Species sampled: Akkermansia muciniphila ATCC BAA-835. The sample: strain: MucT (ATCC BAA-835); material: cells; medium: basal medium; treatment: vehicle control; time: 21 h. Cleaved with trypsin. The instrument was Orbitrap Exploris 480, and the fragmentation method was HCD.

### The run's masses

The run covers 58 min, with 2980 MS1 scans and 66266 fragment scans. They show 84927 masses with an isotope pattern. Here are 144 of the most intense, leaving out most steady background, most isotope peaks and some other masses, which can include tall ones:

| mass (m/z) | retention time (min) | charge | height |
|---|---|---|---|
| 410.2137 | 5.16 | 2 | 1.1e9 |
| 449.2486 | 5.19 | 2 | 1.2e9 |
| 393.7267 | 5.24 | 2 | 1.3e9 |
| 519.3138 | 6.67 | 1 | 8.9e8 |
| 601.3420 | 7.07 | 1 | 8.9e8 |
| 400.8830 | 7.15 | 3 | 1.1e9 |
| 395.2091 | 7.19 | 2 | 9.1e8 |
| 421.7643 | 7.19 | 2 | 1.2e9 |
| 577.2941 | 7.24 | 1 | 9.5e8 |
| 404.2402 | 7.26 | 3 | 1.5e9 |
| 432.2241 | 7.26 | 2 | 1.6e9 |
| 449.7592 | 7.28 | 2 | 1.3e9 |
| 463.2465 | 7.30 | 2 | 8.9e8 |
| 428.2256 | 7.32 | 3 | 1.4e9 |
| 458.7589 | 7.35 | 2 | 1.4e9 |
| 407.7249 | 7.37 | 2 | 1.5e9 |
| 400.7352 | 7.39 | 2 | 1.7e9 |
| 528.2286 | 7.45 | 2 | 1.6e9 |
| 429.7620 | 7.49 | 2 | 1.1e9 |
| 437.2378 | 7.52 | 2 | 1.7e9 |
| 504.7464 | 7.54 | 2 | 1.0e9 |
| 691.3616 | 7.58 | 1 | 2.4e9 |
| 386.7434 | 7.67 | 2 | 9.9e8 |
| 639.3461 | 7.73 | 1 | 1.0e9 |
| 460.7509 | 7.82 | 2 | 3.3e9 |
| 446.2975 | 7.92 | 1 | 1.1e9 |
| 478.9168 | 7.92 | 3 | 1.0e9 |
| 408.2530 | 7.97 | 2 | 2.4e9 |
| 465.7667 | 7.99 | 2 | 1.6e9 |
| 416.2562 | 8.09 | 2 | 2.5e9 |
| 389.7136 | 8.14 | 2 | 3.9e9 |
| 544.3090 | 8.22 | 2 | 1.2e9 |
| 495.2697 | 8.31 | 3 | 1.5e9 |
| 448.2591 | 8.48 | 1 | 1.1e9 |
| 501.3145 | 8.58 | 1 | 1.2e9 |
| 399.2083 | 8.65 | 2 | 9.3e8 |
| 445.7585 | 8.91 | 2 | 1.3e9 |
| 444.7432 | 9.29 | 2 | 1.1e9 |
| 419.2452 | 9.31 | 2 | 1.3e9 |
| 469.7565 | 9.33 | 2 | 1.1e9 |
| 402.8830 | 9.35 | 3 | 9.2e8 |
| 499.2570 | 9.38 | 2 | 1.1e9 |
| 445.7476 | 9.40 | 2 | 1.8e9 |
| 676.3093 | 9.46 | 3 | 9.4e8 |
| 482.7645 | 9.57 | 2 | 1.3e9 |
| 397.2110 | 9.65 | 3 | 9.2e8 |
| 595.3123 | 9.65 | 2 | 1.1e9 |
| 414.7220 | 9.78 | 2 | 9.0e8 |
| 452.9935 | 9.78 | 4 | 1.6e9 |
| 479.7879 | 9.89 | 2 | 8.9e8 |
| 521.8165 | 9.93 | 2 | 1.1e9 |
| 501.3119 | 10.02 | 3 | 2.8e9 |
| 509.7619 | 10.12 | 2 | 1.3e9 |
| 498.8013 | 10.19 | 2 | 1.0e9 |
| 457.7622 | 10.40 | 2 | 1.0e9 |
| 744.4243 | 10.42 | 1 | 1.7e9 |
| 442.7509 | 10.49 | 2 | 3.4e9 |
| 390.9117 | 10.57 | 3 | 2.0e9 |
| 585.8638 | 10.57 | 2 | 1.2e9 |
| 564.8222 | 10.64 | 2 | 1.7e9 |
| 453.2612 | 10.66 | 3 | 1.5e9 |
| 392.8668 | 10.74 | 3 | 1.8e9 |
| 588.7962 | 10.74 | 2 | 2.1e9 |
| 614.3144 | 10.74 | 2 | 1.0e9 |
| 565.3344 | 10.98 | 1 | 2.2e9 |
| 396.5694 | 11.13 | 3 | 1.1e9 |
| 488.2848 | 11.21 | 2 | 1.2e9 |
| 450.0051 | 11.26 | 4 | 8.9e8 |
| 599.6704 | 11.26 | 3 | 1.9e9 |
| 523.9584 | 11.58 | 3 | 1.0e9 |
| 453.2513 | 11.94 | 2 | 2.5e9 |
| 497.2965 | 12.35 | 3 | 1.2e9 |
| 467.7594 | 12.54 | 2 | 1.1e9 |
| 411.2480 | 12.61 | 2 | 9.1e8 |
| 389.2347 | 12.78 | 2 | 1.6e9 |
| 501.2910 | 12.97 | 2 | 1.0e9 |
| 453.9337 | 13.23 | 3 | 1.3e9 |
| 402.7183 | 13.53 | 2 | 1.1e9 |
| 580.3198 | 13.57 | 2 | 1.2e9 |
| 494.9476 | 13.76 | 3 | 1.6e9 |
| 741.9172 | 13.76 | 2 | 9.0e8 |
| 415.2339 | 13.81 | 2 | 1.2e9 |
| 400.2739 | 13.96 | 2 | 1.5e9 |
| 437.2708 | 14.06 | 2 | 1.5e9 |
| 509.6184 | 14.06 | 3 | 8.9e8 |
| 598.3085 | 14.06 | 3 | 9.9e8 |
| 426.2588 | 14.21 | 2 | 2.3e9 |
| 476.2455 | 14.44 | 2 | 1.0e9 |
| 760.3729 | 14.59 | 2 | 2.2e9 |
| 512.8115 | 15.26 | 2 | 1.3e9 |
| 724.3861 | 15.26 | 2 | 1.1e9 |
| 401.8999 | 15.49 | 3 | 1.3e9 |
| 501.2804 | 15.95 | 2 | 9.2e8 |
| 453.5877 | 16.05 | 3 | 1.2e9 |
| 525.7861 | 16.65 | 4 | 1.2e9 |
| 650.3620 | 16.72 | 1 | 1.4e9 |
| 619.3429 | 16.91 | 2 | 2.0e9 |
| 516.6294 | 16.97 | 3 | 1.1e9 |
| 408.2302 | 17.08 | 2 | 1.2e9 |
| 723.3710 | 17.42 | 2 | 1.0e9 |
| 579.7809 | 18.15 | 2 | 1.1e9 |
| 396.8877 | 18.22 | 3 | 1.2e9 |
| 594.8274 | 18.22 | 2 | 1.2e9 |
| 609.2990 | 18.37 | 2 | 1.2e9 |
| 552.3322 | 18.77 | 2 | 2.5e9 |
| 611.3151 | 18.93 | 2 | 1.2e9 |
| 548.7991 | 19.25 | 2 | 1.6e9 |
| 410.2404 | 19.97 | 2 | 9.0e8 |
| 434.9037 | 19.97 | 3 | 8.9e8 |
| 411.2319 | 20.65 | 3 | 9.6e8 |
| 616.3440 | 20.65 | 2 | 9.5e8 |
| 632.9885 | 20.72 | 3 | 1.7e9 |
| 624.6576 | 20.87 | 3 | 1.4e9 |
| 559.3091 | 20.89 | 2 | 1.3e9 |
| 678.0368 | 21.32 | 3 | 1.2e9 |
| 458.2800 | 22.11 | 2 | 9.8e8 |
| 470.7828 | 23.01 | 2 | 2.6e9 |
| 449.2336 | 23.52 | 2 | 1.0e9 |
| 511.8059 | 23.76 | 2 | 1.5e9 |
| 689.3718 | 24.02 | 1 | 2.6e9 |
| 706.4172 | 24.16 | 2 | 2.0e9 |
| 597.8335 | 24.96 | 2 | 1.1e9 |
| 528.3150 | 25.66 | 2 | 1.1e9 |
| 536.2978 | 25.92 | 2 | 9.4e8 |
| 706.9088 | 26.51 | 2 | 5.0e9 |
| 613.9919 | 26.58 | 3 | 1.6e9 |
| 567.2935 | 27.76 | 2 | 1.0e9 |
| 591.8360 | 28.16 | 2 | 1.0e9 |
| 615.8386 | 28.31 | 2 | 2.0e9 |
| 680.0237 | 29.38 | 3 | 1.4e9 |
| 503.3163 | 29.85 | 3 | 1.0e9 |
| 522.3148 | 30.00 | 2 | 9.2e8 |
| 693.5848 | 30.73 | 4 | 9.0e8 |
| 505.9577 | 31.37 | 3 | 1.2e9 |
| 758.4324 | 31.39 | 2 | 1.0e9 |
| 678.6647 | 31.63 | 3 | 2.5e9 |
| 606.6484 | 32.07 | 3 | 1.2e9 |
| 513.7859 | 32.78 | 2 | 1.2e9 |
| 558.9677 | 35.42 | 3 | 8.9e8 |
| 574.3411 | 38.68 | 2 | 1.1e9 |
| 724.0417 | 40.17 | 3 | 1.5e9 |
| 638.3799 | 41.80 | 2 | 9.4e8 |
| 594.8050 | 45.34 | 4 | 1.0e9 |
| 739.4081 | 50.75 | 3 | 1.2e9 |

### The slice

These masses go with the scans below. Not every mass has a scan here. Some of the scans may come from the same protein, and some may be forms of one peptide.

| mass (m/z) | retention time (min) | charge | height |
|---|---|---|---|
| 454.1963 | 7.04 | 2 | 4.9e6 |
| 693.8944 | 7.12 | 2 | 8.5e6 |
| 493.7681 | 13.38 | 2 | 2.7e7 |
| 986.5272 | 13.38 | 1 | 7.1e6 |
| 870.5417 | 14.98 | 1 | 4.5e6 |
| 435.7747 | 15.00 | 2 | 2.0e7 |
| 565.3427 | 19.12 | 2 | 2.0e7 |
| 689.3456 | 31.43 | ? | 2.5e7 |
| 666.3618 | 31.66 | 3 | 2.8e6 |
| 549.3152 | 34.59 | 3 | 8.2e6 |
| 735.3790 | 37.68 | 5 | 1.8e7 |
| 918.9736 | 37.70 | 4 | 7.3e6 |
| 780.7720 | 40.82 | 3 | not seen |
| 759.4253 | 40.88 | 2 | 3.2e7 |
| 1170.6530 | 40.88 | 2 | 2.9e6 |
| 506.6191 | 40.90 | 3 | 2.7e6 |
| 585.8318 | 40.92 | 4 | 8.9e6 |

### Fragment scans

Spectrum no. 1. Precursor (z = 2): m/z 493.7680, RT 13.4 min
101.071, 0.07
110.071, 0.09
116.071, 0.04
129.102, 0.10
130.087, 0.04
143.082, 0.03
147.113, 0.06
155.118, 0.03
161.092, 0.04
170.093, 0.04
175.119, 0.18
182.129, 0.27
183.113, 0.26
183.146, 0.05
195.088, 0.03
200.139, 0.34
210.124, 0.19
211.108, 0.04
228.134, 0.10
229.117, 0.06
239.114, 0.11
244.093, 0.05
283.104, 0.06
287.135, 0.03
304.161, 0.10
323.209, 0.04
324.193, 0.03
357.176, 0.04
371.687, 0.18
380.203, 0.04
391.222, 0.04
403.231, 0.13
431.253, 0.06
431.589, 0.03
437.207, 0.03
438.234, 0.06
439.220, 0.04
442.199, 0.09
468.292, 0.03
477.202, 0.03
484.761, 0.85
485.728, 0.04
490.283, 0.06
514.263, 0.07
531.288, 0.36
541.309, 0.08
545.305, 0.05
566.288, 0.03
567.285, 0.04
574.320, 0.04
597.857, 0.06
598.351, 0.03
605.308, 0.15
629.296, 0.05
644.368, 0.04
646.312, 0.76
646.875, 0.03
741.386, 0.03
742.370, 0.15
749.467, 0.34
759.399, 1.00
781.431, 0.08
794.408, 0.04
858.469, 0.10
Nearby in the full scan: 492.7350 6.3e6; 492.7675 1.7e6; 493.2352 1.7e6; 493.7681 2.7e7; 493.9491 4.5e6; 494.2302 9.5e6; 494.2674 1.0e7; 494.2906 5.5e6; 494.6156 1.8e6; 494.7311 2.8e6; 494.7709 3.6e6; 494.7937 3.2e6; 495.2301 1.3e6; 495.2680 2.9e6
Interpretation: QVIDQVER, 0.99
Fragment ions:
101.071, 0.07 = a1
110.071, 0.09 = ?
116.071, 0.04 = ?
129.102, 0.10 = ?
130.087, 0.04 = ?
143.082, 0.03 = ?
147.113, 0.06 = ?
155.118, 0.03 = ?
161.092, 0.04 = ?
170.093, 0.04 = ?
175.119, 0.18 = y1
182.129, 0.27 = ?
183.113, 0.26 = ?
183.146, 0.05 = ?
195.088, 0.03 = ?
200.139, 0.34 = a2
210.124, 0.19 = b2-H2O
211.108, 0.04 = b2-NH3
228.134, 0.10 = b2
229.117, 0.06 = ID internal
239.114, 0.11 = ?
244.093, 0.05 = DQ internal
283.104, 0.06 = ?
287.135, 0.03 = y2-NH3
304.161, 0.10 = y2
323.209, 0.04 = b3-H2O
324.193, 0.03 = b3-NH3
357.176, 0.04 = IDQ internal
371.687, 0.18 = y6-NH3 2+
380.203, 0.04 = y6 2+
391.222, 0.04 = ?
403.231, 0.13 = y3
431.253, 0.06 = ?
431.589, 0.03 = ?
437.207, 0.03 = ?
438.234, 0.06 = b4-H2O
439.220, 0.04 = b4-NH3
442.199, 0.09 = ?
468.292, 0.03 = ?
477.202, 0.03 = ?
484.761, 0.85 = precursor-H2O 2+
485.728, 0.04 = ?
490.283, 0.06 = ?
514.263, 0.07 = y4-NH3
531.288, 0.36 = y4
541.309, 0.08 = ?
545.305, 0.05 = ?
566.288, 0.03 = b5-H2O
567.285, 0.04 = ?
574.320, 0.04 = ?
597.857, 0.06 = ?
598.351, 0.03 = ?
605.308, 0.15 = ?
629.296, 0.05 = ?
644.368, 0.04 = ?
646.312, 0.76 = y5
646.875, 0.03 = ?
741.386, 0.03 = y6-H2O
742.370, 0.15 = y6-NH3
749.467, 0.34 = ?
759.399, 1.00 = y6
781.431, 0.08 = ?
794.408, 0.04 = b7-H2O
858.469, 0.10 = y7

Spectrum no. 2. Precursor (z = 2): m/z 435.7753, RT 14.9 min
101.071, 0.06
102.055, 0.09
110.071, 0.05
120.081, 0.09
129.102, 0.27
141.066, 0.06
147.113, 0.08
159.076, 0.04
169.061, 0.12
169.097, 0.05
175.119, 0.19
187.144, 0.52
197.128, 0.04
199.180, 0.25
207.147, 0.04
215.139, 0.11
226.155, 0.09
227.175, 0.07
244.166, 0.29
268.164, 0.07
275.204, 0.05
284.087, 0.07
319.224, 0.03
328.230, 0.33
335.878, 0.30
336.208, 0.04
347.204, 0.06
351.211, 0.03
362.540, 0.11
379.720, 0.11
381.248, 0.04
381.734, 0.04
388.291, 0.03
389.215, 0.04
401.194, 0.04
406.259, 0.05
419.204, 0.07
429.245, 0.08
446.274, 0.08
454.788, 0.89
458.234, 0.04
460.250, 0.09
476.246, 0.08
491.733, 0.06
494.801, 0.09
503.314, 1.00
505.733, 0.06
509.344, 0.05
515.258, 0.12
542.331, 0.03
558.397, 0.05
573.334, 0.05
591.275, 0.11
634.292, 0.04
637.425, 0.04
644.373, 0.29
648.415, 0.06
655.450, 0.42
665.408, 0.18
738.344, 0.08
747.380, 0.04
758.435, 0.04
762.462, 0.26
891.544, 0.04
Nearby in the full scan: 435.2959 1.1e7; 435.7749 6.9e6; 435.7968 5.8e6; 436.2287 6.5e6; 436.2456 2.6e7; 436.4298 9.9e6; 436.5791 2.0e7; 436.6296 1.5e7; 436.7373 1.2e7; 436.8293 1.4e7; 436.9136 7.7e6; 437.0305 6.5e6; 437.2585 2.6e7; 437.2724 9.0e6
Interpretation: IIAIANQK, 0.90
Fragment ions:
101.071, 0.06 = Imm-Q
102.055, 0.09 = ?
110.071, 0.05 = ?
120.081, 0.09 = ?
129.102, 0.27 = y1-H2O
141.066, 0.06 = ?
147.113, 0.08 = y1
159.076, 0.04 = ?
169.061, 0.12 = ?
169.097, 0.05 = ?
175.119, 0.19 = ?
187.144, 0.52 = ?
197.128, 0.04 = ?
199.180, 0.25 = a2
207.147, 0.04 = ?
215.139, 0.11 = ?
226.155, 0.09 = ?
227.175, 0.07 = b2
244.166, 0.29 = ?
268.164, 0.07 = ?
275.204, 0.05 = ?
284.087, 0.07 = ?
319.224, 0.03 = ?
328.230, 0.33 = ?
335.878, 0.30 = ?
336.208, 0.04 = ?
347.204, 0.06 = ?
351.211, 0.03 = ?
362.540, 0.11 = ?
379.720, 0.11 = ?
381.248, 0.04 = ?
381.734, 0.04 = ?
388.291, 0.03 = ?
389.215, 0.04 = y3
401.194, 0.04 = ?
406.259, 0.05 = ?
419.204, 0.07 = ?
429.245, 0.08 = ?
446.274, 0.08 = ?
454.788, 0.89 = ?
458.234, 0.04 = ?
460.250, 0.09 = y4
476.246, 0.08 = ?
491.733, 0.06 = ?
494.801, 0.09 = ?
503.314, 1.00 = ?
505.733, 0.06 = ?
509.344, 0.05 = ?
515.258, 0.12 = ?
542.331, 0.03 = ?
558.397, 0.05 = ?
573.334, 0.05 = y5
591.275, 0.11 = ?
634.292, 0.04 = ?
637.425, 0.04 = ?
644.373, 0.29 = y6
648.415, 0.06 = ?
655.450, 0.42 = ?
665.408, 0.18 = ?
738.344, 0.08 = ?
747.380, 0.04 = ?
758.435, 0.04 = ?
762.462, 0.26 = ?
891.544, 0.04 = ?
Likely co-fragmented peptide: AKQIQFDETAR/3 at m/z 436.23, with y1 175.119, y3 347.204, y4 476.246, y5 591.275, y6 738.344

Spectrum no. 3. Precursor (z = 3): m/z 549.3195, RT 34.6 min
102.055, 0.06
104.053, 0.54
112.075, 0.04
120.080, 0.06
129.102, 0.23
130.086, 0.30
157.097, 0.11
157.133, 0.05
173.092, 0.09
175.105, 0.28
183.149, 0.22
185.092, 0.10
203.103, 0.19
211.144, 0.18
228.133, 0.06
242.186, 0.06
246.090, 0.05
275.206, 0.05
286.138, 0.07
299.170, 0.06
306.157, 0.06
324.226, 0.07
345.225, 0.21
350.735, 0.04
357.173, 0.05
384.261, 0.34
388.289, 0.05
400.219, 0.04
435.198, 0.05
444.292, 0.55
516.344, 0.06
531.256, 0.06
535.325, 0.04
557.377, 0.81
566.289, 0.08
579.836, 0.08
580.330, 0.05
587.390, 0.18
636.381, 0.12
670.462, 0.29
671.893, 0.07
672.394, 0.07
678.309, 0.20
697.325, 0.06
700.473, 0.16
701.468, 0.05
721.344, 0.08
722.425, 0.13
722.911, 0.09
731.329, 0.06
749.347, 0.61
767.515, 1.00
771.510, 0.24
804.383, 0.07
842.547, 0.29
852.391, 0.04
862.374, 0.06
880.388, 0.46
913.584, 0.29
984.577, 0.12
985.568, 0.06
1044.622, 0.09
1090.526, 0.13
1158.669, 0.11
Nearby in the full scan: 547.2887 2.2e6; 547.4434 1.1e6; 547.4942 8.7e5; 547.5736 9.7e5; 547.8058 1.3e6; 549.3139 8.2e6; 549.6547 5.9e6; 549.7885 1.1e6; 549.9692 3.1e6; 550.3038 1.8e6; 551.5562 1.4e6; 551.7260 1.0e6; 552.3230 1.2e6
Interpretation: TTTAINMAAALAQLKK, 0.90
Fragment ions:
102.055, 0.06 = ?
104.053, 0.54 = Imm-M
112.075, 0.04 = ?
120.080, 0.06 = ?
129.102, 0.23 = y1-H2O
130.086, 0.30 = y1-NH3
157.097, 0.11 = ?
157.133, 0.05 = ?
173.092, 0.09 = ?
175.105, 0.28 = a2
183.149, 0.22 = ?
185.092, 0.10 = b2-H2O
203.103, 0.19 = b2
211.144, 0.18 = ?
228.133, 0.06 = ?
242.186, 0.06 = ?
246.090, 0.05 = ?
275.206, 0.05 = y2
286.138, 0.07 = b3-H2O
299.170, 0.06 = AIN internal
306.157, 0.06 = ?
324.226, 0.07 = ?
345.225, 0.21 = ?
350.735, 0.04 = y6 2+
357.173, 0.05 = b4-H2O
384.261, 0.34 = ?
388.289, 0.05 = y3
400.219, 0.04 = TAIN internal
435.198, 0.05 = ?
444.292, 0.55 = ?
516.344, 0.06 = y4
531.256, 0.06 = ?
535.325, 0.04 = ?
557.377, 0.81 = ?
566.289, 0.08 = ?
579.836, 0.08 = y11 2+
580.330, 0.05 = ?
587.390, 0.18 = y5
636.381, 0.12 = y12 2+
670.462, 0.29 = ?
671.893, 0.07 = y13 2+
672.394, 0.07 = y13 2+ iso1
678.309, 0.20 = ?
697.325, 0.06 = ?
700.473, 0.16 = y6
701.468, 0.05 = ?
721.344, 0.08 = ?
722.425, 0.13 = y14 2+
722.911, 0.09 = ?
731.329, 0.06 = ?
749.347, 0.61 = ?
767.515, 1.00 = ?
771.510, 0.24 = y7
804.383, 0.07 = b8
842.547, 0.29 = y8
852.391, 0.04 = ?
862.374, 0.06 = ?
880.388, 0.46 = ?
913.584, 0.29 = y9
984.577, 0.12 = ?
985.568, 0.06 = ?
1044.622, 0.09 = y10
1090.526, 0.13 = ?
1158.669, 0.11 = y11
Likely co-fragmented peptide: KFGDTEAMPLLVAVR/3 at m/z 549.64, with y3 345.225, y4 444.292, y5 557.377, y6 670.462, b6 678.309, b7 749.347, y7 767.515, b8 880.388, b10 1090.526

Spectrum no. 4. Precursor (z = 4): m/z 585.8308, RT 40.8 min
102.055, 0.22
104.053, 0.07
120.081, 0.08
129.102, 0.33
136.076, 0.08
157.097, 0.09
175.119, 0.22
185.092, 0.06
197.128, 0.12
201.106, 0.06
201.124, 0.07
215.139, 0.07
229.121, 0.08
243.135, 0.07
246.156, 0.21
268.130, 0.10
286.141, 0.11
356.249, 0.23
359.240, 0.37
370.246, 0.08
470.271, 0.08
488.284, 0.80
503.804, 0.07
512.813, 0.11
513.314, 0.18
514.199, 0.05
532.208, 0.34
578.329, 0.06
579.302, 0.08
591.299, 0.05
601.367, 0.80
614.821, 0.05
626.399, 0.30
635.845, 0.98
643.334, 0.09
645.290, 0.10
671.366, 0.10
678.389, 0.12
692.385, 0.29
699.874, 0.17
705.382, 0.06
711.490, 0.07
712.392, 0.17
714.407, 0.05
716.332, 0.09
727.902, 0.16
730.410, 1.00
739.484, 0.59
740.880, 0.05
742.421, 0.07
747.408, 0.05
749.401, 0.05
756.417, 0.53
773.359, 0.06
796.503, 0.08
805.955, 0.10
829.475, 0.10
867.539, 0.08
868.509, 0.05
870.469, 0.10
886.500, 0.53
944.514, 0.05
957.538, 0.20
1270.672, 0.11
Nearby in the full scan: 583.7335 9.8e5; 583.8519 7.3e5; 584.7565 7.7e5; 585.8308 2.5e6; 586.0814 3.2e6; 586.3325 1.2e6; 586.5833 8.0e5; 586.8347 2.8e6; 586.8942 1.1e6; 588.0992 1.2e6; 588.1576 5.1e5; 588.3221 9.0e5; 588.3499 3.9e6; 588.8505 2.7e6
Interpretation: KRLDIIPSTMDLAGVEIELAR, 0.99
Fragment ions:
102.055, 0.22 = Imm-E
104.053, 0.07 = Imm-M
120.081, 0.08 = ?
129.102, 0.33 = GV-CO internal
136.076, 0.08 = ?
157.097, 0.09 = GV internal
175.119, 0.22 = y1
185.092, 0.06 = PS internal
197.128, 0.12 = ?
201.106, 0.06 = ?
201.124, 0.07 = ?
215.139, 0.07 = EI-CO internal
229.121, 0.08 = ?
243.135, 0.07 = EI internal
246.156, 0.21 = y2
268.130, 0.10 = PST-H2O internal
286.141, 0.11 = PST internal
356.249, 0.23 = ?
359.240, 0.37 = y3
370.246, 0.08 = b6 2+
470.271, 0.08 = y4-H2O
488.284, 0.80 = y4
503.804, 0.07 = b9-H2O 2+
512.813, 0.11 = b9 2+
513.314, 0.18 = b4
514.199, 0.05 = ?
532.208, 0.34 = PSTMD internal
578.329, 0.06 = b10 2+
579.302, 0.08 = ?
591.299, 0.05 = ?
601.367, 0.80 = y5
614.821, 0.05 = ?
626.399, 0.30 = b5
635.845, 0.98 = b11 2+
643.334, 0.09 = ?
645.290, 0.10 = PSTMDL internal
671.366, 0.10 = ?
678.389, 0.12 = ?
692.385, 0.29 = b12 2+
699.874, 0.17 = ?
705.382, 0.06 = ?
711.490, 0.07 = a6
712.392, 0.17 = y6-H2O
714.407, 0.05 = ?
716.332, 0.09 = ?
727.902, 0.16 = b13 2+
730.410, 1.00 = y6
739.484, 0.59 = b6
740.880, 0.05 = ?
742.421, 0.07 = ?
747.408, 0.05 = b14-H2O 2+
749.401, 0.05 = ?
756.417, 0.53 = b14 2+
773.359, 0.06 = ?
796.503, 0.08 = ?
805.955, 0.10 = b15 2+
829.475, 0.10 = y7
867.539, 0.08 = ?
868.509, 0.05 = ?
870.469, 0.10 = b16 2+
886.500, 0.53 = y8
944.514, 0.05 = ?
957.538, 0.20 = y9
1270.672, 0.11 = b11

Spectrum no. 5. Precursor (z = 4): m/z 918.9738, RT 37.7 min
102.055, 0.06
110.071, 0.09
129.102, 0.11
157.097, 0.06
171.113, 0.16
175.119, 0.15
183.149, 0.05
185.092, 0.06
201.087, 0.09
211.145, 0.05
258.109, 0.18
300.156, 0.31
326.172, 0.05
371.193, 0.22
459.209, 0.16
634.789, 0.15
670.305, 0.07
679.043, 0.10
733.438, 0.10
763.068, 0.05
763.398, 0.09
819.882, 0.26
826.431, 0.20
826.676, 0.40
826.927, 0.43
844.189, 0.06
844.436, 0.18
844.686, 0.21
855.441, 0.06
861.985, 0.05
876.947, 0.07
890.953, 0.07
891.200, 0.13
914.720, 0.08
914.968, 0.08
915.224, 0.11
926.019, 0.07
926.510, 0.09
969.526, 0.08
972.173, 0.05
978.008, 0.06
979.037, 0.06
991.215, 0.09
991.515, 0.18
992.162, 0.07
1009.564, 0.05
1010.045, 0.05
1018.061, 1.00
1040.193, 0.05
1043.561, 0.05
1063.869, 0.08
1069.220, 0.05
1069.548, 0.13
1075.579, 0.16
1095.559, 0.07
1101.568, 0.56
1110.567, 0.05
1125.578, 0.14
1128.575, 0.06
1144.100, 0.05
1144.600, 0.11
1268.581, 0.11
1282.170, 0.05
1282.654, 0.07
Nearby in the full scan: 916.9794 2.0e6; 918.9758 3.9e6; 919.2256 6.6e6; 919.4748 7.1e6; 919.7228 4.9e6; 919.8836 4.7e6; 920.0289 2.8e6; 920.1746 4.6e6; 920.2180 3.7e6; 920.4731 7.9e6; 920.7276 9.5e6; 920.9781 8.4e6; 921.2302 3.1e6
Interpretation: LGEAPSFGHTIFEHDPSGAAADAYLKAAREFIKR, 0.90
Fragment ions:
102.055, 0.06 = Imm-E
110.071, 0.09 = Imm-H
129.102, 0.11 = ?
157.097, 0.06 = PS-CO internal
171.113, 0.16 = b2
175.119, 0.15 = y1
183.149, 0.05 = ?
185.092, 0.06 = PS internal
201.087, 0.09 = EA internal
211.145, 0.05 = ?
258.109, 0.18 = GEA internal
300.156, 0.31 = b3
326.172, 0.05 = ?
371.193, 0.22 = b4
459.209, 0.16 = ?
634.789, 0.15 = ?
670.305, 0.07 = ?
679.043, 0.10 = y19 3+
733.438, 0.10 = y12 2+
763.068, 0.05 = y21 3+
763.398, 0.09 = y21 3+ iso1
819.882, 0.26 = b15 2+
826.431, 0.20 = ?
826.676, 0.40 = ?
826.927, 0.43 = ?
844.189, 0.06 = y31 4+
844.436, 0.18 = y31 4+ iso1
844.686, 0.21 = y31 4+ iso2
855.441, 0.06 = ?
861.985, 0.05 = y15 2+
876.947, 0.07 = ?
890.953, 0.07 = ?
891.200, 0.13 = ?
914.720, 0.08 = precursor-NH3 4+
914.968, 0.08 = precursor-NH3 4+ iso1
915.224, 0.11 = precursor-NH3 4+ iso2
926.019, 0.07 = y17 2+
926.510, 0.09 = ?
969.526, 0.08 = y18 2+
972.173, 0.05 = y26 3+
978.008, 0.06 = ?
979.037, 0.06 = ?
991.215, 0.09 = ?
991.515, 0.18 = ?
992.162, 0.07 = ?
1009.564, 0.05 = ?
1010.045, 0.05 = ?
1018.061, 1.00 = y19 2+
1040.193, 0.05 = y28 3+
1043.561, 0.05 = ?
1063.869, 0.08 = ?
1069.220, 0.05 = y29 3+
1069.548, 0.13 = y29 3+ iso1
1075.579, 0.16 = y20 2+
1095.559, 0.07 = ?
1101.568, 0.56 = y30 3+
1110.567, 0.05 = b11
1125.578, 0.14 = ?
1128.575, 0.06 = ?
1144.100, 0.05 = y21 2+
1144.600, 0.11 = y21 2+ iso1
1268.581, 0.11 = ?
1282.170, 0.05 = y23 2+
1282.654, 0.07 = ?

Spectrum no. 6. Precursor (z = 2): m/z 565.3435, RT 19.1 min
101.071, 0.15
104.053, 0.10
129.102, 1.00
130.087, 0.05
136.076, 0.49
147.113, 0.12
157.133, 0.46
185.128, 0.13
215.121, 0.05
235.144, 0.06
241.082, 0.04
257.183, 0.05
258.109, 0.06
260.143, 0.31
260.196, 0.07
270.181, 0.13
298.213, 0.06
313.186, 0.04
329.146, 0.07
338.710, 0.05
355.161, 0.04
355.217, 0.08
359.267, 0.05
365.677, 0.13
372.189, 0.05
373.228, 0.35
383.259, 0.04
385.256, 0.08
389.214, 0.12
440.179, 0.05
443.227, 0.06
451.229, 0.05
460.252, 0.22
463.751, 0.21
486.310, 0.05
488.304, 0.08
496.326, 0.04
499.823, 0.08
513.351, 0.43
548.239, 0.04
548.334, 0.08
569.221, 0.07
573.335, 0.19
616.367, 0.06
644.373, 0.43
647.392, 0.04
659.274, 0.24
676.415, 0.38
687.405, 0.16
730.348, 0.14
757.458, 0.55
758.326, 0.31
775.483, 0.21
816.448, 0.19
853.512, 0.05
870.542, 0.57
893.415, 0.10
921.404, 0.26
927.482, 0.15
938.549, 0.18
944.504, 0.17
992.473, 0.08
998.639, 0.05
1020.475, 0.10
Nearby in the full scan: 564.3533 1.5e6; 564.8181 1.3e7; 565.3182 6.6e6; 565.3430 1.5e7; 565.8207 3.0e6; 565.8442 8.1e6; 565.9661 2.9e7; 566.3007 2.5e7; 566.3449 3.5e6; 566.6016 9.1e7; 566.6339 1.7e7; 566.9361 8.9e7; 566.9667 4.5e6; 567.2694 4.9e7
Relative to scan 2, the neutral mass is about 259.14 Da heavier. Recurring here: that scan's y1, y3, y4, y5 and y6. Shifted by that mass: scan 2's b2 to 486.310 (b4 here).
Interpretation: MKIIAIANQK, 0.99
Fragment ions:
101.071, 0.15 = Imm-Q
104.053, 0.10 = Imm-M
129.102, 1.00 = y1-H2O
130.087, 0.05 = y1-NH3
136.076, 0.49 = ?
147.113, 0.12 = y1
157.133, 0.46 = ?
185.128, 0.13 = ?
215.121, 0.05 = ?
235.144, 0.06 = ?
241.082, 0.04 = ?
257.183, 0.05 = ?
258.109, 0.06 = ?
260.143, 0.31 = b2
260.196, 0.07 = ?
270.181, 0.13 = ?
298.213, 0.06 = IIA internal
313.186, 0.04 = ?
329.146, 0.07 = ?
338.710, 0.05 = ?
355.161, 0.04 = ?
355.217, 0.08 = b3-H2O
359.267, 0.05 = ?
365.677, 0.13 = ?
372.189, 0.05 = y3-NH3
373.228, 0.35 = b3
383.259, 0.04 = ?
385.256, 0.08 = ?
389.214, 0.12 = y3
440.179, 0.05 = ?
443.227, 0.06 = y4-NH3
451.229, 0.05 = ?
460.252, 0.22 = y4
463.751, 0.21 = ?
486.310, 0.05 = b4
488.304, 0.08 = ?
496.326, 0.04 = ?
499.823, 0.08 = y9 2+
513.351, 0.43 = ?
548.239, 0.04 = ?
548.334, 0.08 = ?
569.221, 0.07 = ?
573.335, 0.19 = y5
616.367, 0.06 = ?
644.373, 0.43 = y6
647.392, 0.04 = ?
659.274, 0.24 = ?
676.415, 0.38 = ?
687.405, 0.16 = ?
730.348, 0.14 = ?
757.458, 0.55 = y7
758.326, 0.31 = ?
775.483, 0.21 = ?
816.448, 0.19 = ?
853.512, 0.05 = y8-NH3
870.542, 0.57 = y8
893.415, 0.10 = ?
921.404, 0.26 = ?
927.482, 0.15 = ?
938.549, 0.18 = ?
944.504, 0.17 = ?
992.473, 0.08 = ?
998.639, 0.05 = y9
1020.475, 0.10 = ?
Likely co-fragmented peptide: AIQEAQEVLK/2 at m/z 564.82, with b2 185.128, y2 260.196, b3 313.186, y3 359.267, y5 616.367, y6 687.405, y7 816.448, y8 944.504

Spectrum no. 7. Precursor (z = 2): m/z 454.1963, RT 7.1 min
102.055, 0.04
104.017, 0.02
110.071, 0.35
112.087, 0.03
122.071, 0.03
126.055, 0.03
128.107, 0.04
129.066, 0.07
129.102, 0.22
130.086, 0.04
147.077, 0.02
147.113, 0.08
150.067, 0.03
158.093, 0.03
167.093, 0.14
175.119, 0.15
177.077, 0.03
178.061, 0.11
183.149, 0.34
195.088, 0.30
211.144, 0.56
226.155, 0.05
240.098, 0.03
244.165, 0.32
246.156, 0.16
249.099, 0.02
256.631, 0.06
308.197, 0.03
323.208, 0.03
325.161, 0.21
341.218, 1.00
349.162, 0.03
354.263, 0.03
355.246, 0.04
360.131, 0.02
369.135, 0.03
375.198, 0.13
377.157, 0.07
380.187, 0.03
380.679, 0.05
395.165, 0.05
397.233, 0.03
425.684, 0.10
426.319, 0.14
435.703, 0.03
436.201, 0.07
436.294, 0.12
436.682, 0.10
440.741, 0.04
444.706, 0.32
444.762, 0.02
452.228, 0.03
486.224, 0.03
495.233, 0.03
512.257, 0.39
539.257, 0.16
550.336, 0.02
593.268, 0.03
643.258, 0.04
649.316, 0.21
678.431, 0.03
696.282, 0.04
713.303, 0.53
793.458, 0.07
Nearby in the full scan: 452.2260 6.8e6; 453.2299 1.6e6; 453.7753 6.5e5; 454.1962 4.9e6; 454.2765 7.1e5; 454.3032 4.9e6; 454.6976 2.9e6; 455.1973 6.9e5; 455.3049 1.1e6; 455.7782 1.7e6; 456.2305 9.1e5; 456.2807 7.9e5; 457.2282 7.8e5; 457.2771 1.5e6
Interpretation: no reliable match

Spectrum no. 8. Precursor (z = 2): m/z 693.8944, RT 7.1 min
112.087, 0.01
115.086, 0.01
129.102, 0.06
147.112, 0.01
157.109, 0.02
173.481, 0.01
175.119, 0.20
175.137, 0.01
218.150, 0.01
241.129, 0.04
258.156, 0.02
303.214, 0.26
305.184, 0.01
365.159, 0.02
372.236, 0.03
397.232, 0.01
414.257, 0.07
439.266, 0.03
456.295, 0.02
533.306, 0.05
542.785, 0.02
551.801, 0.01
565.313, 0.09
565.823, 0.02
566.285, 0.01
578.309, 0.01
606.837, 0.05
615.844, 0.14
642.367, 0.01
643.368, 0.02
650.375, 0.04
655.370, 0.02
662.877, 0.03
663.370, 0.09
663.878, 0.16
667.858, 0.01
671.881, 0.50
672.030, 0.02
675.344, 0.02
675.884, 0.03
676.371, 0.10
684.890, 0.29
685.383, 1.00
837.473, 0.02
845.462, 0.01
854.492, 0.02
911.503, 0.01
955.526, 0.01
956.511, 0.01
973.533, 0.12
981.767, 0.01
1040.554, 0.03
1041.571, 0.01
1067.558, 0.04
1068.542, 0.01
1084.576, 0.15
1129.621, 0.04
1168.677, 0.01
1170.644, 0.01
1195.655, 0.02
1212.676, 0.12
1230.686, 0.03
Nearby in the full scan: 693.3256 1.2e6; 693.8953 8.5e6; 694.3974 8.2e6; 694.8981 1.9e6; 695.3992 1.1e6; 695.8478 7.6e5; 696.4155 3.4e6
Interpretation: TRRPLTETEKR, 0.99
Fragment ions:
112.087, 0.01 = Imm-R-NH3
115.086, 0.01 = ?
129.102, 0.06 = ?
147.112, 0.01 = ?
157.109, 0.02 = y1-H2O
173.481, 0.01 = ?
175.119, 0.20 = y1
175.137, 0.01 = ?
218.150, 0.01 = ?
241.129, 0.04 = b2-NH3
258.156, 0.02 = b2
303.214, 0.26 = y2
305.184, 0.01 = ?
365.159, 0.02 = ?
372.236, 0.03 = ?
397.232, 0.01 = b3-NH3
414.257, 0.07 = b3
439.266, 0.03 = ?
456.295, 0.02 = ?
533.306, 0.05 = y4
542.785, 0.02 = b9 2+
551.801, 0.01 = ?
565.313, 0.09 = y9 2+
565.823, 0.02 = ?
566.285, 0.01 = ?
578.309, 0.01 = ?
606.837, 0.05 = b10 2+
615.844, 0.14 = ?
642.367, 0.01 = ?
643.368, 0.02 = y10 2+
650.375, 0.04 = ?
655.370, 0.02 = ?
662.877, 0.03 = ?
663.370, 0.09 = ?
663.878, 0.16 = ?
667.858, 0.01 = ?
671.881, 0.50 = ?
672.030, 0.02 = ?
675.344, 0.02 = ?
675.884, 0.03 = ?
676.371, 0.10 = ?
684.890, 0.29 = precursor-H2O 2+
685.383, 1.00 = precursor-NH3 2+
837.473, 0.02 = b7-NH3
845.462, 0.01 = ?
854.492, 0.02 = b7
911.503, 0.01 = ?
955.526, 0.01 = b8
956.511, 0.01 = y8-NH3
973.533, 0.12 = y8
981.767, 0.01 = ?
1040.554, 0.03 = ?
1041.571, 0.01 = ?
1067.558, 0.04 = b9-NH3
1068.542, 0.01 = ?
1084.576, 0.15 = b9
1129.621, 0.04 = y9
1168.677, 0.01 = ?
1170.644, 0.01 = ?
1195.655, 0.02 = b10-NH3
1212.676, 0.12 = b10
1230.686, 0.03 = ?

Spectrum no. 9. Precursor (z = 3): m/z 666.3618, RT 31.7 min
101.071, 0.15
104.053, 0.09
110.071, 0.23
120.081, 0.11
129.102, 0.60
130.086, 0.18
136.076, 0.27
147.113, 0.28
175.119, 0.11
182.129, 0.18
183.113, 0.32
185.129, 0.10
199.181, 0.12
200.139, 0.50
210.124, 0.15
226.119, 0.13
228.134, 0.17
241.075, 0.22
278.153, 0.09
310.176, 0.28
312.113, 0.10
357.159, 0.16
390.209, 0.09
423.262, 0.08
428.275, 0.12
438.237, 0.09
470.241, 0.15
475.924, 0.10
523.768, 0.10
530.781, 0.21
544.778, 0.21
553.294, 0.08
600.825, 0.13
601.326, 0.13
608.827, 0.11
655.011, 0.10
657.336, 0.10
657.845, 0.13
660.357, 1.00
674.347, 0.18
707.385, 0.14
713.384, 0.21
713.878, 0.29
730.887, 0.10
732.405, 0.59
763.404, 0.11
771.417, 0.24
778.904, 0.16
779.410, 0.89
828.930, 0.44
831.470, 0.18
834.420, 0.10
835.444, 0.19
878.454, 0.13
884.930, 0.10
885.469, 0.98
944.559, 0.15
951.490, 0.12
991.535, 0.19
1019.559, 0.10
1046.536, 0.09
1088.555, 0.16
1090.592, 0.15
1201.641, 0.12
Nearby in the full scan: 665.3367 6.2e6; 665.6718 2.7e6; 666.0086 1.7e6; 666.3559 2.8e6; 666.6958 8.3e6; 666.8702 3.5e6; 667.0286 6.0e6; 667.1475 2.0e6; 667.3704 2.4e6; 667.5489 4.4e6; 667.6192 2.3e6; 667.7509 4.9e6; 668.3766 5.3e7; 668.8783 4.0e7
Interpretation: QVIDQVERHLPQMLYK, 0.99
Fragment ions:
101.071, 0.15 = a1
104.053, 0.09 = Imm-M
110.071, 0.23 = Imm-H
120.081, 0.11 = ?
129.102, 0.60 = y1-H2O
130.086, 0.18 = y1-NH3
136.076, 0.27 = Imm-Y
147.113, 0.28 = y1
175.119, 0.11 = ?
182.129, 0.18 = ?
183.113, 0.32 = ?
185.129, 0.10 = ?
199.181, 0.12 = ?
200.139, 0.50 = a2
210.124, 0.15 = b2-H2O
226.119, 0.13 = PQ internal
228.134, 0.17 = b2
241.075, 0.22 = ?
278.153, 0.09 = ?
310.176, 0.28 = y2
312.113, 0.10 = ?
357.159, 0.16 = PQM internal
390.209, 0.09 = y6 2+
423.262, 0.08 = y3
428.275, 0.12 = ?
438.237, 0.09 = b4-H2O
470.241, 0.15 = LPQM internal
475.924, 0.10 = ?
523.768, 0.10 = ?
530.781, 0.21 = ?
544.778, 0.21 = b9-NH3 2+
553.294, 0.08 = b9 2+
600.825, 0.13 = b10-H2O 2+
601.326, 0.13 = b10-NH3 2+
608.827, 0.11 = ?
655.011, 0.10 = ?
657.336, 0.10 = ?
657.845, 0.13 = y10 2+
660.357, 1.00 = precursor-H2O 3+
674.347, 0.18 = ?
707.385, 0.14 = y11 2+
713.384, 0.21 = b12-H2O 2+
713.878, 0.29 = b12-NH3 2+
730.887, 0.10 = ?
732.405, 0.59 = ?
763.404, 0.11 = ?
771.417, 0.24 = y12 2+
778.904, 0.16 = b13-H2O 2+
779.410, 0.89 = y6
828.930, 0.44 = y13 2+
831.470, 0.18 = ?
834.420, 0.10 = ?
835.444, 0.19 = b14-H2O 2+
878.454, 0.13 = ?
884.930, 0.10 = ?
885.469, 0.98 = y14 2+
944.559, 0.15 = ?
951.490, 0.12 = b8-NH3
991.535, 0.19 = ?
1019.559, 0.10 = ?
1046.536, 0.09 = ?
1088.555, 0.16 = b9-NH3
1090.592, 0.15 = ?
1201.641, 0.12 = b10-NH3

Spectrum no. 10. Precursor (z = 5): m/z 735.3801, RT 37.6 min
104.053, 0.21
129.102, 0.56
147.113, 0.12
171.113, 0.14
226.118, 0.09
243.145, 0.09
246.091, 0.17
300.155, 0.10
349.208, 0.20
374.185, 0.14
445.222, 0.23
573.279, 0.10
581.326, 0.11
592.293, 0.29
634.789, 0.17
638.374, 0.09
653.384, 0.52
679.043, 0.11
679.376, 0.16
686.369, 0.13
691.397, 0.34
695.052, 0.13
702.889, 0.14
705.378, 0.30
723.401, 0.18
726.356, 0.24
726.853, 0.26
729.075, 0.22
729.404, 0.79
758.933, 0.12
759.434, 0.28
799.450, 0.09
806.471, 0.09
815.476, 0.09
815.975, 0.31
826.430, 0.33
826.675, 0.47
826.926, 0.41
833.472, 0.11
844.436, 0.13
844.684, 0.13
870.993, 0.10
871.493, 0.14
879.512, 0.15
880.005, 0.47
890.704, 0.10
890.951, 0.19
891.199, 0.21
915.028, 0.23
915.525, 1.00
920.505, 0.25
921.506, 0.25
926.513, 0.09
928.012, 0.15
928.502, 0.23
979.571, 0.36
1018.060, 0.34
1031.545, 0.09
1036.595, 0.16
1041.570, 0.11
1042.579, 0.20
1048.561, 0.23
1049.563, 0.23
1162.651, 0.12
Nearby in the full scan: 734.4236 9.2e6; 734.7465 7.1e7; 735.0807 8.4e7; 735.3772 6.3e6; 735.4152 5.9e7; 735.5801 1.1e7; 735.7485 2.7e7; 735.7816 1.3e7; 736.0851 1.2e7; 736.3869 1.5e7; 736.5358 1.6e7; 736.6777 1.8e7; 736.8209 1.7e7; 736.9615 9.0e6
Same neutral mass as scan 5, in a different charge state and at about the same time. Shared peaks include scan 5's b2, b3, y19 2+ and y19 3+.
Interpretation: LGEAPSFGHTIFEHDPSGAAADAYLKAAREFIKR, 0.60
Fragment ions:
104.053, 0.21 = ?
129.102, 0.56 = ?
147.113, 0.12 = ?
171.113, 0.14 = b2
226.118, 0.09 = ?
243.145, 0.09 = ?
246.091, 0.17 = ?
300.155, 0.10 = b3
349.208, 0.20 = ?
374.185, 0.14 = ?
445.222, 0.23 = ?
573.279, 0.10 = ?
581.326, 0.11 = ?
592.293, 0.29 = ?
634.789, 0.17 = ?
638.374, 0.09 = ?
653.384, 0.52 = ?
679.043, 0.11 = y19 3+
679.376, 0.16 = y19 3+ iso1
686.369, 0.13 = ?
691.397, 0.34 = ?
695.052, 0.13 = ?
702.889, 0.14 = ?
705.378, 0.30 = ?
723.401, 0.18 = ?
726.356, 0.24 = ?
726.853, 0.26 = ?
729.075, 0.22 = ?
729.404, 0.79 = ?
758.933, 0.12 = ?
759.434, 0.28 = ?
799.450, 0.09 = ?
806.471, 0.09 = ?
815.476, 0.09 = ?
815.975, 0.31 = ?
826.430, 0.33 = ?
826.675, 0.47 = ?
826.926, 0.41 = ?
833.472, 0.11 = ?
844.436, 0.13 = ?
844.684, 0.13 = ?
870.993, 0.10 = ?
871.493, 0.14 = ?
879.512, 0.15 = ?
880.005, 0.47 = ?
890.704, 0.10 = ?
890.951, 0.19 = ?
891.199, 0.21 = ?
915.028, 0.23 = ?
915.525, 1.00 = ?
920.505, 0.25 = ?
921.506, 0.25 = ?
926.513, 0.09 = ?
928.012, 0.15 = ?
928.502, 0.23 = ?
979.571, 0.36 = ?
1018.060, 0.34 = y19 2+
1031.545, 0.09 = ?
1036.595, 0.16 = ?
1041.570, 0.11 = ?
1042.579, 0.20 = ?
1048.561, 0.23 = ?
1049.563, 0.23 = ?
1162.651, 0.12 = ?
Likely co-fragmented peptide: MNKAQLIELIQSKLGADTTK/3 at m/z 734.75, with y1 147.113, b2 246.091, y3 349.208, b3 374.185, b4 445.222, b5 573.279, y6 592.293, b6 686.369, y7 705.378, b7 799.450, y8 833.472, y9 920.505, b9 1041.570, y10 1048.561

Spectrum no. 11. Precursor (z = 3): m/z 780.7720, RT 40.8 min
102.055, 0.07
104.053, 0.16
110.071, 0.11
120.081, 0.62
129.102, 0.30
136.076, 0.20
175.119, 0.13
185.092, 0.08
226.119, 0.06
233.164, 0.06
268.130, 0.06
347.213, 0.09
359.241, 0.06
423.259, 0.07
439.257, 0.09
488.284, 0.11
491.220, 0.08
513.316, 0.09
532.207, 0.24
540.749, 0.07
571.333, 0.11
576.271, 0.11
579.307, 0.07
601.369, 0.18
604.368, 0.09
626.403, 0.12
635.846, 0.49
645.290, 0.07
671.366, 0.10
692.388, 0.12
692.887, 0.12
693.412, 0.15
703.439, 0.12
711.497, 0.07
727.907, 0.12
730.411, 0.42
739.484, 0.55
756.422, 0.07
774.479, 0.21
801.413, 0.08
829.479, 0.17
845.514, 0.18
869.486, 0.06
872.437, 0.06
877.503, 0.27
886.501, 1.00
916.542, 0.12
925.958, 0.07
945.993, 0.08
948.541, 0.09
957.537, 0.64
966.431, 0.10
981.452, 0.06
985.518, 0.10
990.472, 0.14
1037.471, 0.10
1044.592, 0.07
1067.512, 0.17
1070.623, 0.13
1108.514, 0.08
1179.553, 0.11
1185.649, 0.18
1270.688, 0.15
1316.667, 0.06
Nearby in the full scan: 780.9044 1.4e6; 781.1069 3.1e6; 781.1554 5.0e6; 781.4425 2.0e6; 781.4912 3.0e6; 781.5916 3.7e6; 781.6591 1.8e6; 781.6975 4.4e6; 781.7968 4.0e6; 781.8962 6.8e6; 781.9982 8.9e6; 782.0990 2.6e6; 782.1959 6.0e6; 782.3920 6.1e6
Same neutral mass as scan 4, at another charge and at about the same time. Shared peaks include scan 4's y1, y3, y4, y5, y6, y7, y8 and y9.
Interpretation: KRLDIIPSTMDLAGVEIELAR, 0.99
Fragment ions:
102.055, 0.07 = Imm-E
104.053, 0.16 = Imm-M
110.071, 0.11 = ?
120.081, 0.62 = ?
129.102, 0.30 = ?
136.076, 0.20 = ?
175.119, 0.13 = y1
185.092, 0.08 = PS internal
226.119, 0.06 = ?
233.164, 0.06 = ?
268.130, 0.06 = ?
347.213, 0.09 = ?
359.241, 0.06 = y3
423.259, 0.07 = ?
439.257, 0.09 = DIIP internal
488.284, 0.11 = y4
491.220, 0.08 = ?
513.316, 0.09 = b4
532.207, 0.24 = PSTMD internal
540.749, 0.07 = ?
571.333, 0.11 = ?
576.271, 0.11 = ?
579.307, 0.07 = ?
601.369, 0.18 = y5
604.368, 0.09 = ?
626.403, 0.12 = b5
635.846, 0.49 = b11 2+
645.290, 0.07 = PSTMDL internal
671.366, 0.10 = ?
692.388, 0.12 = b12 2+
692.887, 0.12 = b12 2+ iso1
693.412, 0.15 = ?
703.439, 0.12 = ?
711.497, 0.07 = ?
727.907, 0.12 = b13 2+
730.411, 0.42 = y6
739.484, 0.55 = b6
756.422, 0.07 = b14 2+
774.479, 0.21 = ?
801.413, 0.08 = y15 2+
829.479, 0.17 = y7
845.514, 0.18 = ?
869.486, 0.06 = ?
872.437, 0.06 = ?
877.503, 0.27 = ?
886.501, 1.00 = y8
916.542, 0.12 = ?
925.958, 0.07 = ?
945.993, 0.08 = ?
948.541, 0.09 = ?
957.537, 0.64 = y9
966.431, 0.10 = ?
981.452, 0.06 = ?
985.518, 0.10 = ?
990.472, 0.14 = ?
1037.471, 0.10 = ?
1044.592, 0.07 = ?
1067.512, 0.17 = ?
1070.623, 0.13 = y10
1108.514, 0.08 = ?
1179.553, 0.11 = ?
1185.649, 0.18 = y11
1270.688, 0.15 = b11
1316.667, 0.06 = ?

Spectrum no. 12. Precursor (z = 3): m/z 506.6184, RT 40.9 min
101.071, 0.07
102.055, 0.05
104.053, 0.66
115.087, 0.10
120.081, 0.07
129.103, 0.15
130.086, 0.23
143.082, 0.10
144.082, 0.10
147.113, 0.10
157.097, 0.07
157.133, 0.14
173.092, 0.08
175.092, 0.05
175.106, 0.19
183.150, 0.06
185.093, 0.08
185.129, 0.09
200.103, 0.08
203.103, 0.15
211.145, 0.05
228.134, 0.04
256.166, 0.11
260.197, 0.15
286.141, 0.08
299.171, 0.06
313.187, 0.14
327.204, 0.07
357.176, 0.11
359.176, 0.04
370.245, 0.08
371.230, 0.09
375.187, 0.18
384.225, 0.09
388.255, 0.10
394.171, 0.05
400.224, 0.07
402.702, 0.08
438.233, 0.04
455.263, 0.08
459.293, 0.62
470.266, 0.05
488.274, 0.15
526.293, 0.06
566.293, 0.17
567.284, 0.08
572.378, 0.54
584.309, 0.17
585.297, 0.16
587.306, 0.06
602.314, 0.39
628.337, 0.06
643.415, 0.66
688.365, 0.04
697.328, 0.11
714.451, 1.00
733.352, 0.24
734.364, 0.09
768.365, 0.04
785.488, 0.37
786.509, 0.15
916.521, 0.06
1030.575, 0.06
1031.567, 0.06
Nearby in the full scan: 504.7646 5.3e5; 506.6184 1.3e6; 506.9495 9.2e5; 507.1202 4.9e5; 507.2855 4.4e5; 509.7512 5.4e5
Compared with scan 3, this peptide measures about 128.10 Da lighter. Shared peaks include scan 3's b2. Moved by the same mass: that scan's y5 to 459.293 (y4 here), y6 to 572.378 (y5 here), y7 to 643.415 (y6 here), y8 to 714.451 (y7 here), y9 to 785.488 (y8 here).
Interpretation: TTTAINMAAALAQLK, 0.99
Fragment ions:
101.071, 0.07 = Imm-Q
102.055, 0.05 = ?
104.053, 0.66 = Imm-M
115.087, 0.10 = AA-CO internal
120.081, 0.07 = ?
129.103, 0.15 = y1-H2O
130.086, 0.23 = y1-NH3
143.082, 0.10 = AA internal
144.082, 0.10 = ?
147.113, 0.10 = y1
157.097, 0.07 = ?
157.133, 0.14 = AI-CO internal
173.092, 0.08 = TA internal
175.092, 0.05 = ?
175.106, 0.19 = a2
183.150, 0.06 = ?
185.093, 0.08 = b2-H2O
185.129, 0.09 = AI internal
200.103, 0.08 = AQ internal
203.103, 0.15 = b2
211.145, 0.05 = ?
228.134, 0.04 = IN internal
256.166, 0.11 = AAL internal
260.197, 0.15 = y2
286.141, 0.08 = b3-H2O
299.171, 0.06 = AIN internal
313.187, 0.14 = LAQ internal
327.204, 0.07 = AAAL internal
357.176, 0.11 = b4-H2O
359.176, 0.04 = INM internal
370.245, 0.08 = y3-H2O
371.230, 0.09 = y3-NH3
375.187, 0.18 = b4
384.225, 0.09 = ALAQ internal
388.255, 0.10 = y3
394.171, 0.05 = ?
400.224, 0.07 = ?
402.702, 0.08 = ?
438.233, 0.04 = ?
455.263, 0.08 = ?
459.293, 0.62 = y4
470.266, 0.05 = b5-H2O
488.274, 0.15 = b5
526.293, 0.06 = ?
566.293, 0.17 = ?
567.284, 0.08 = ?
572.378, 0.54 = y5
584.309, 0.17 = b6-H2O
585.297, 0.16 = ?
587.306, 0.06 = ?
602.314, 0.39 = b6
628.337, 0.06 = ?
643.415, 0.66 = y6
688.365, 0.04 = ?
697.328, 0.11 = ?
714.451, 1.00 = y7
733.352, 0.24 = b7
734.364, 0.09 = ?
768.365, 0.04 = ?
785.488, 0.37 = y8
786.509, 0.15 = ?
916.521, 0.06 = y9
1030.575, 0.06 = y10
1031.567, 0.06 = ?

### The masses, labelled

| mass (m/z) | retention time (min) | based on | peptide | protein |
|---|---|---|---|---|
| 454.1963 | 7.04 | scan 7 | unassigned | - |
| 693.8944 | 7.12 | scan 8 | TRRPLTETEKR | peptide-methionine (R)-S-oxide reductase (B2UKN0) |
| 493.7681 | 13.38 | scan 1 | QVIDQVER | Cobyrinic acid ac-diamide synthase (B2ULD5) |
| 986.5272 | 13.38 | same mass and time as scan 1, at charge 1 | QVIDQVER | Cobyrinic acid ac-diamide synthase (B2ULD5) |
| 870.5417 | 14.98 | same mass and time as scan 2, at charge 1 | IIAIANQK | Cobyrinic acid ac-diamide synthase (B2ULD5) |
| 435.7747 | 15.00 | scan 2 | IIAIANQK | Cobyrinic acid ac-diamide synthase (B2ULD5) |
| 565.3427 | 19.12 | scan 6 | MKIIAIANQK | Cobyrinic acid ac-diamide synthase (B2ULD5) |
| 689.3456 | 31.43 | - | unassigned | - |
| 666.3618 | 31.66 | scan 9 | QVIDQVERHLPQMLYK | Cobyrinic acid ac-diamide synthase (B2ULD5) |
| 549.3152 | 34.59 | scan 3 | TTTAINMAAALAQLKK | Cobyrinic acid ac-diamide synthase (B2ULD5) |
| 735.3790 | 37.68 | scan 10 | LGEAPSFGHTIFEHDPSGAAADAYLKAAREFIKR (uncertain) | Cobyrinic acid ac-diamide synthase (B2ULD5), if the peptide is right |
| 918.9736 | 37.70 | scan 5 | LGEAPSFGHTIFEHDPSGAAADAYLKAAREFIKR | Cobyrinic acid ac-diamide synthase (B2ULD5) |
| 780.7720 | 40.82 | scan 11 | KRLDIIPSTMDLAGVEIELAR | Cobyrinic acid ac-diamide synthase (B2ULD5) |
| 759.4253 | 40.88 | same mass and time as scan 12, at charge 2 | TTTAINMAAALAQLK | Cobyrinic acid ac-diamide synthase (B2ULD5) |
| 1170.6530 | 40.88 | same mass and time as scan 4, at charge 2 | KRLDIIPSTMDLAGVEIELAR | Cobyrinic acid ac-diamide synthase (B2ULD5) |
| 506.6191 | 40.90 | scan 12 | TTTAINMAAALAQLK | Cobyrinic acid ac-diamide synthase (B2ULD5) |
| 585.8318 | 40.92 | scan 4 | KRLDIIPSTMDLAGVEIELAR | Cobyrinic acid ac-diamide synthase (B2ULD5) |

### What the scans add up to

- Scans 1, 2, 3, 4, 5, 6, 9, 11 and 12: 8 peptides of Cobyrinic acid ac-diamide synthase (Amuc_0079, B2ULD5). These scans cover residues 1-10, 16-31, 78-98, 196-211 and 220-253 of its 256 residues. Scan 10 may belong here too.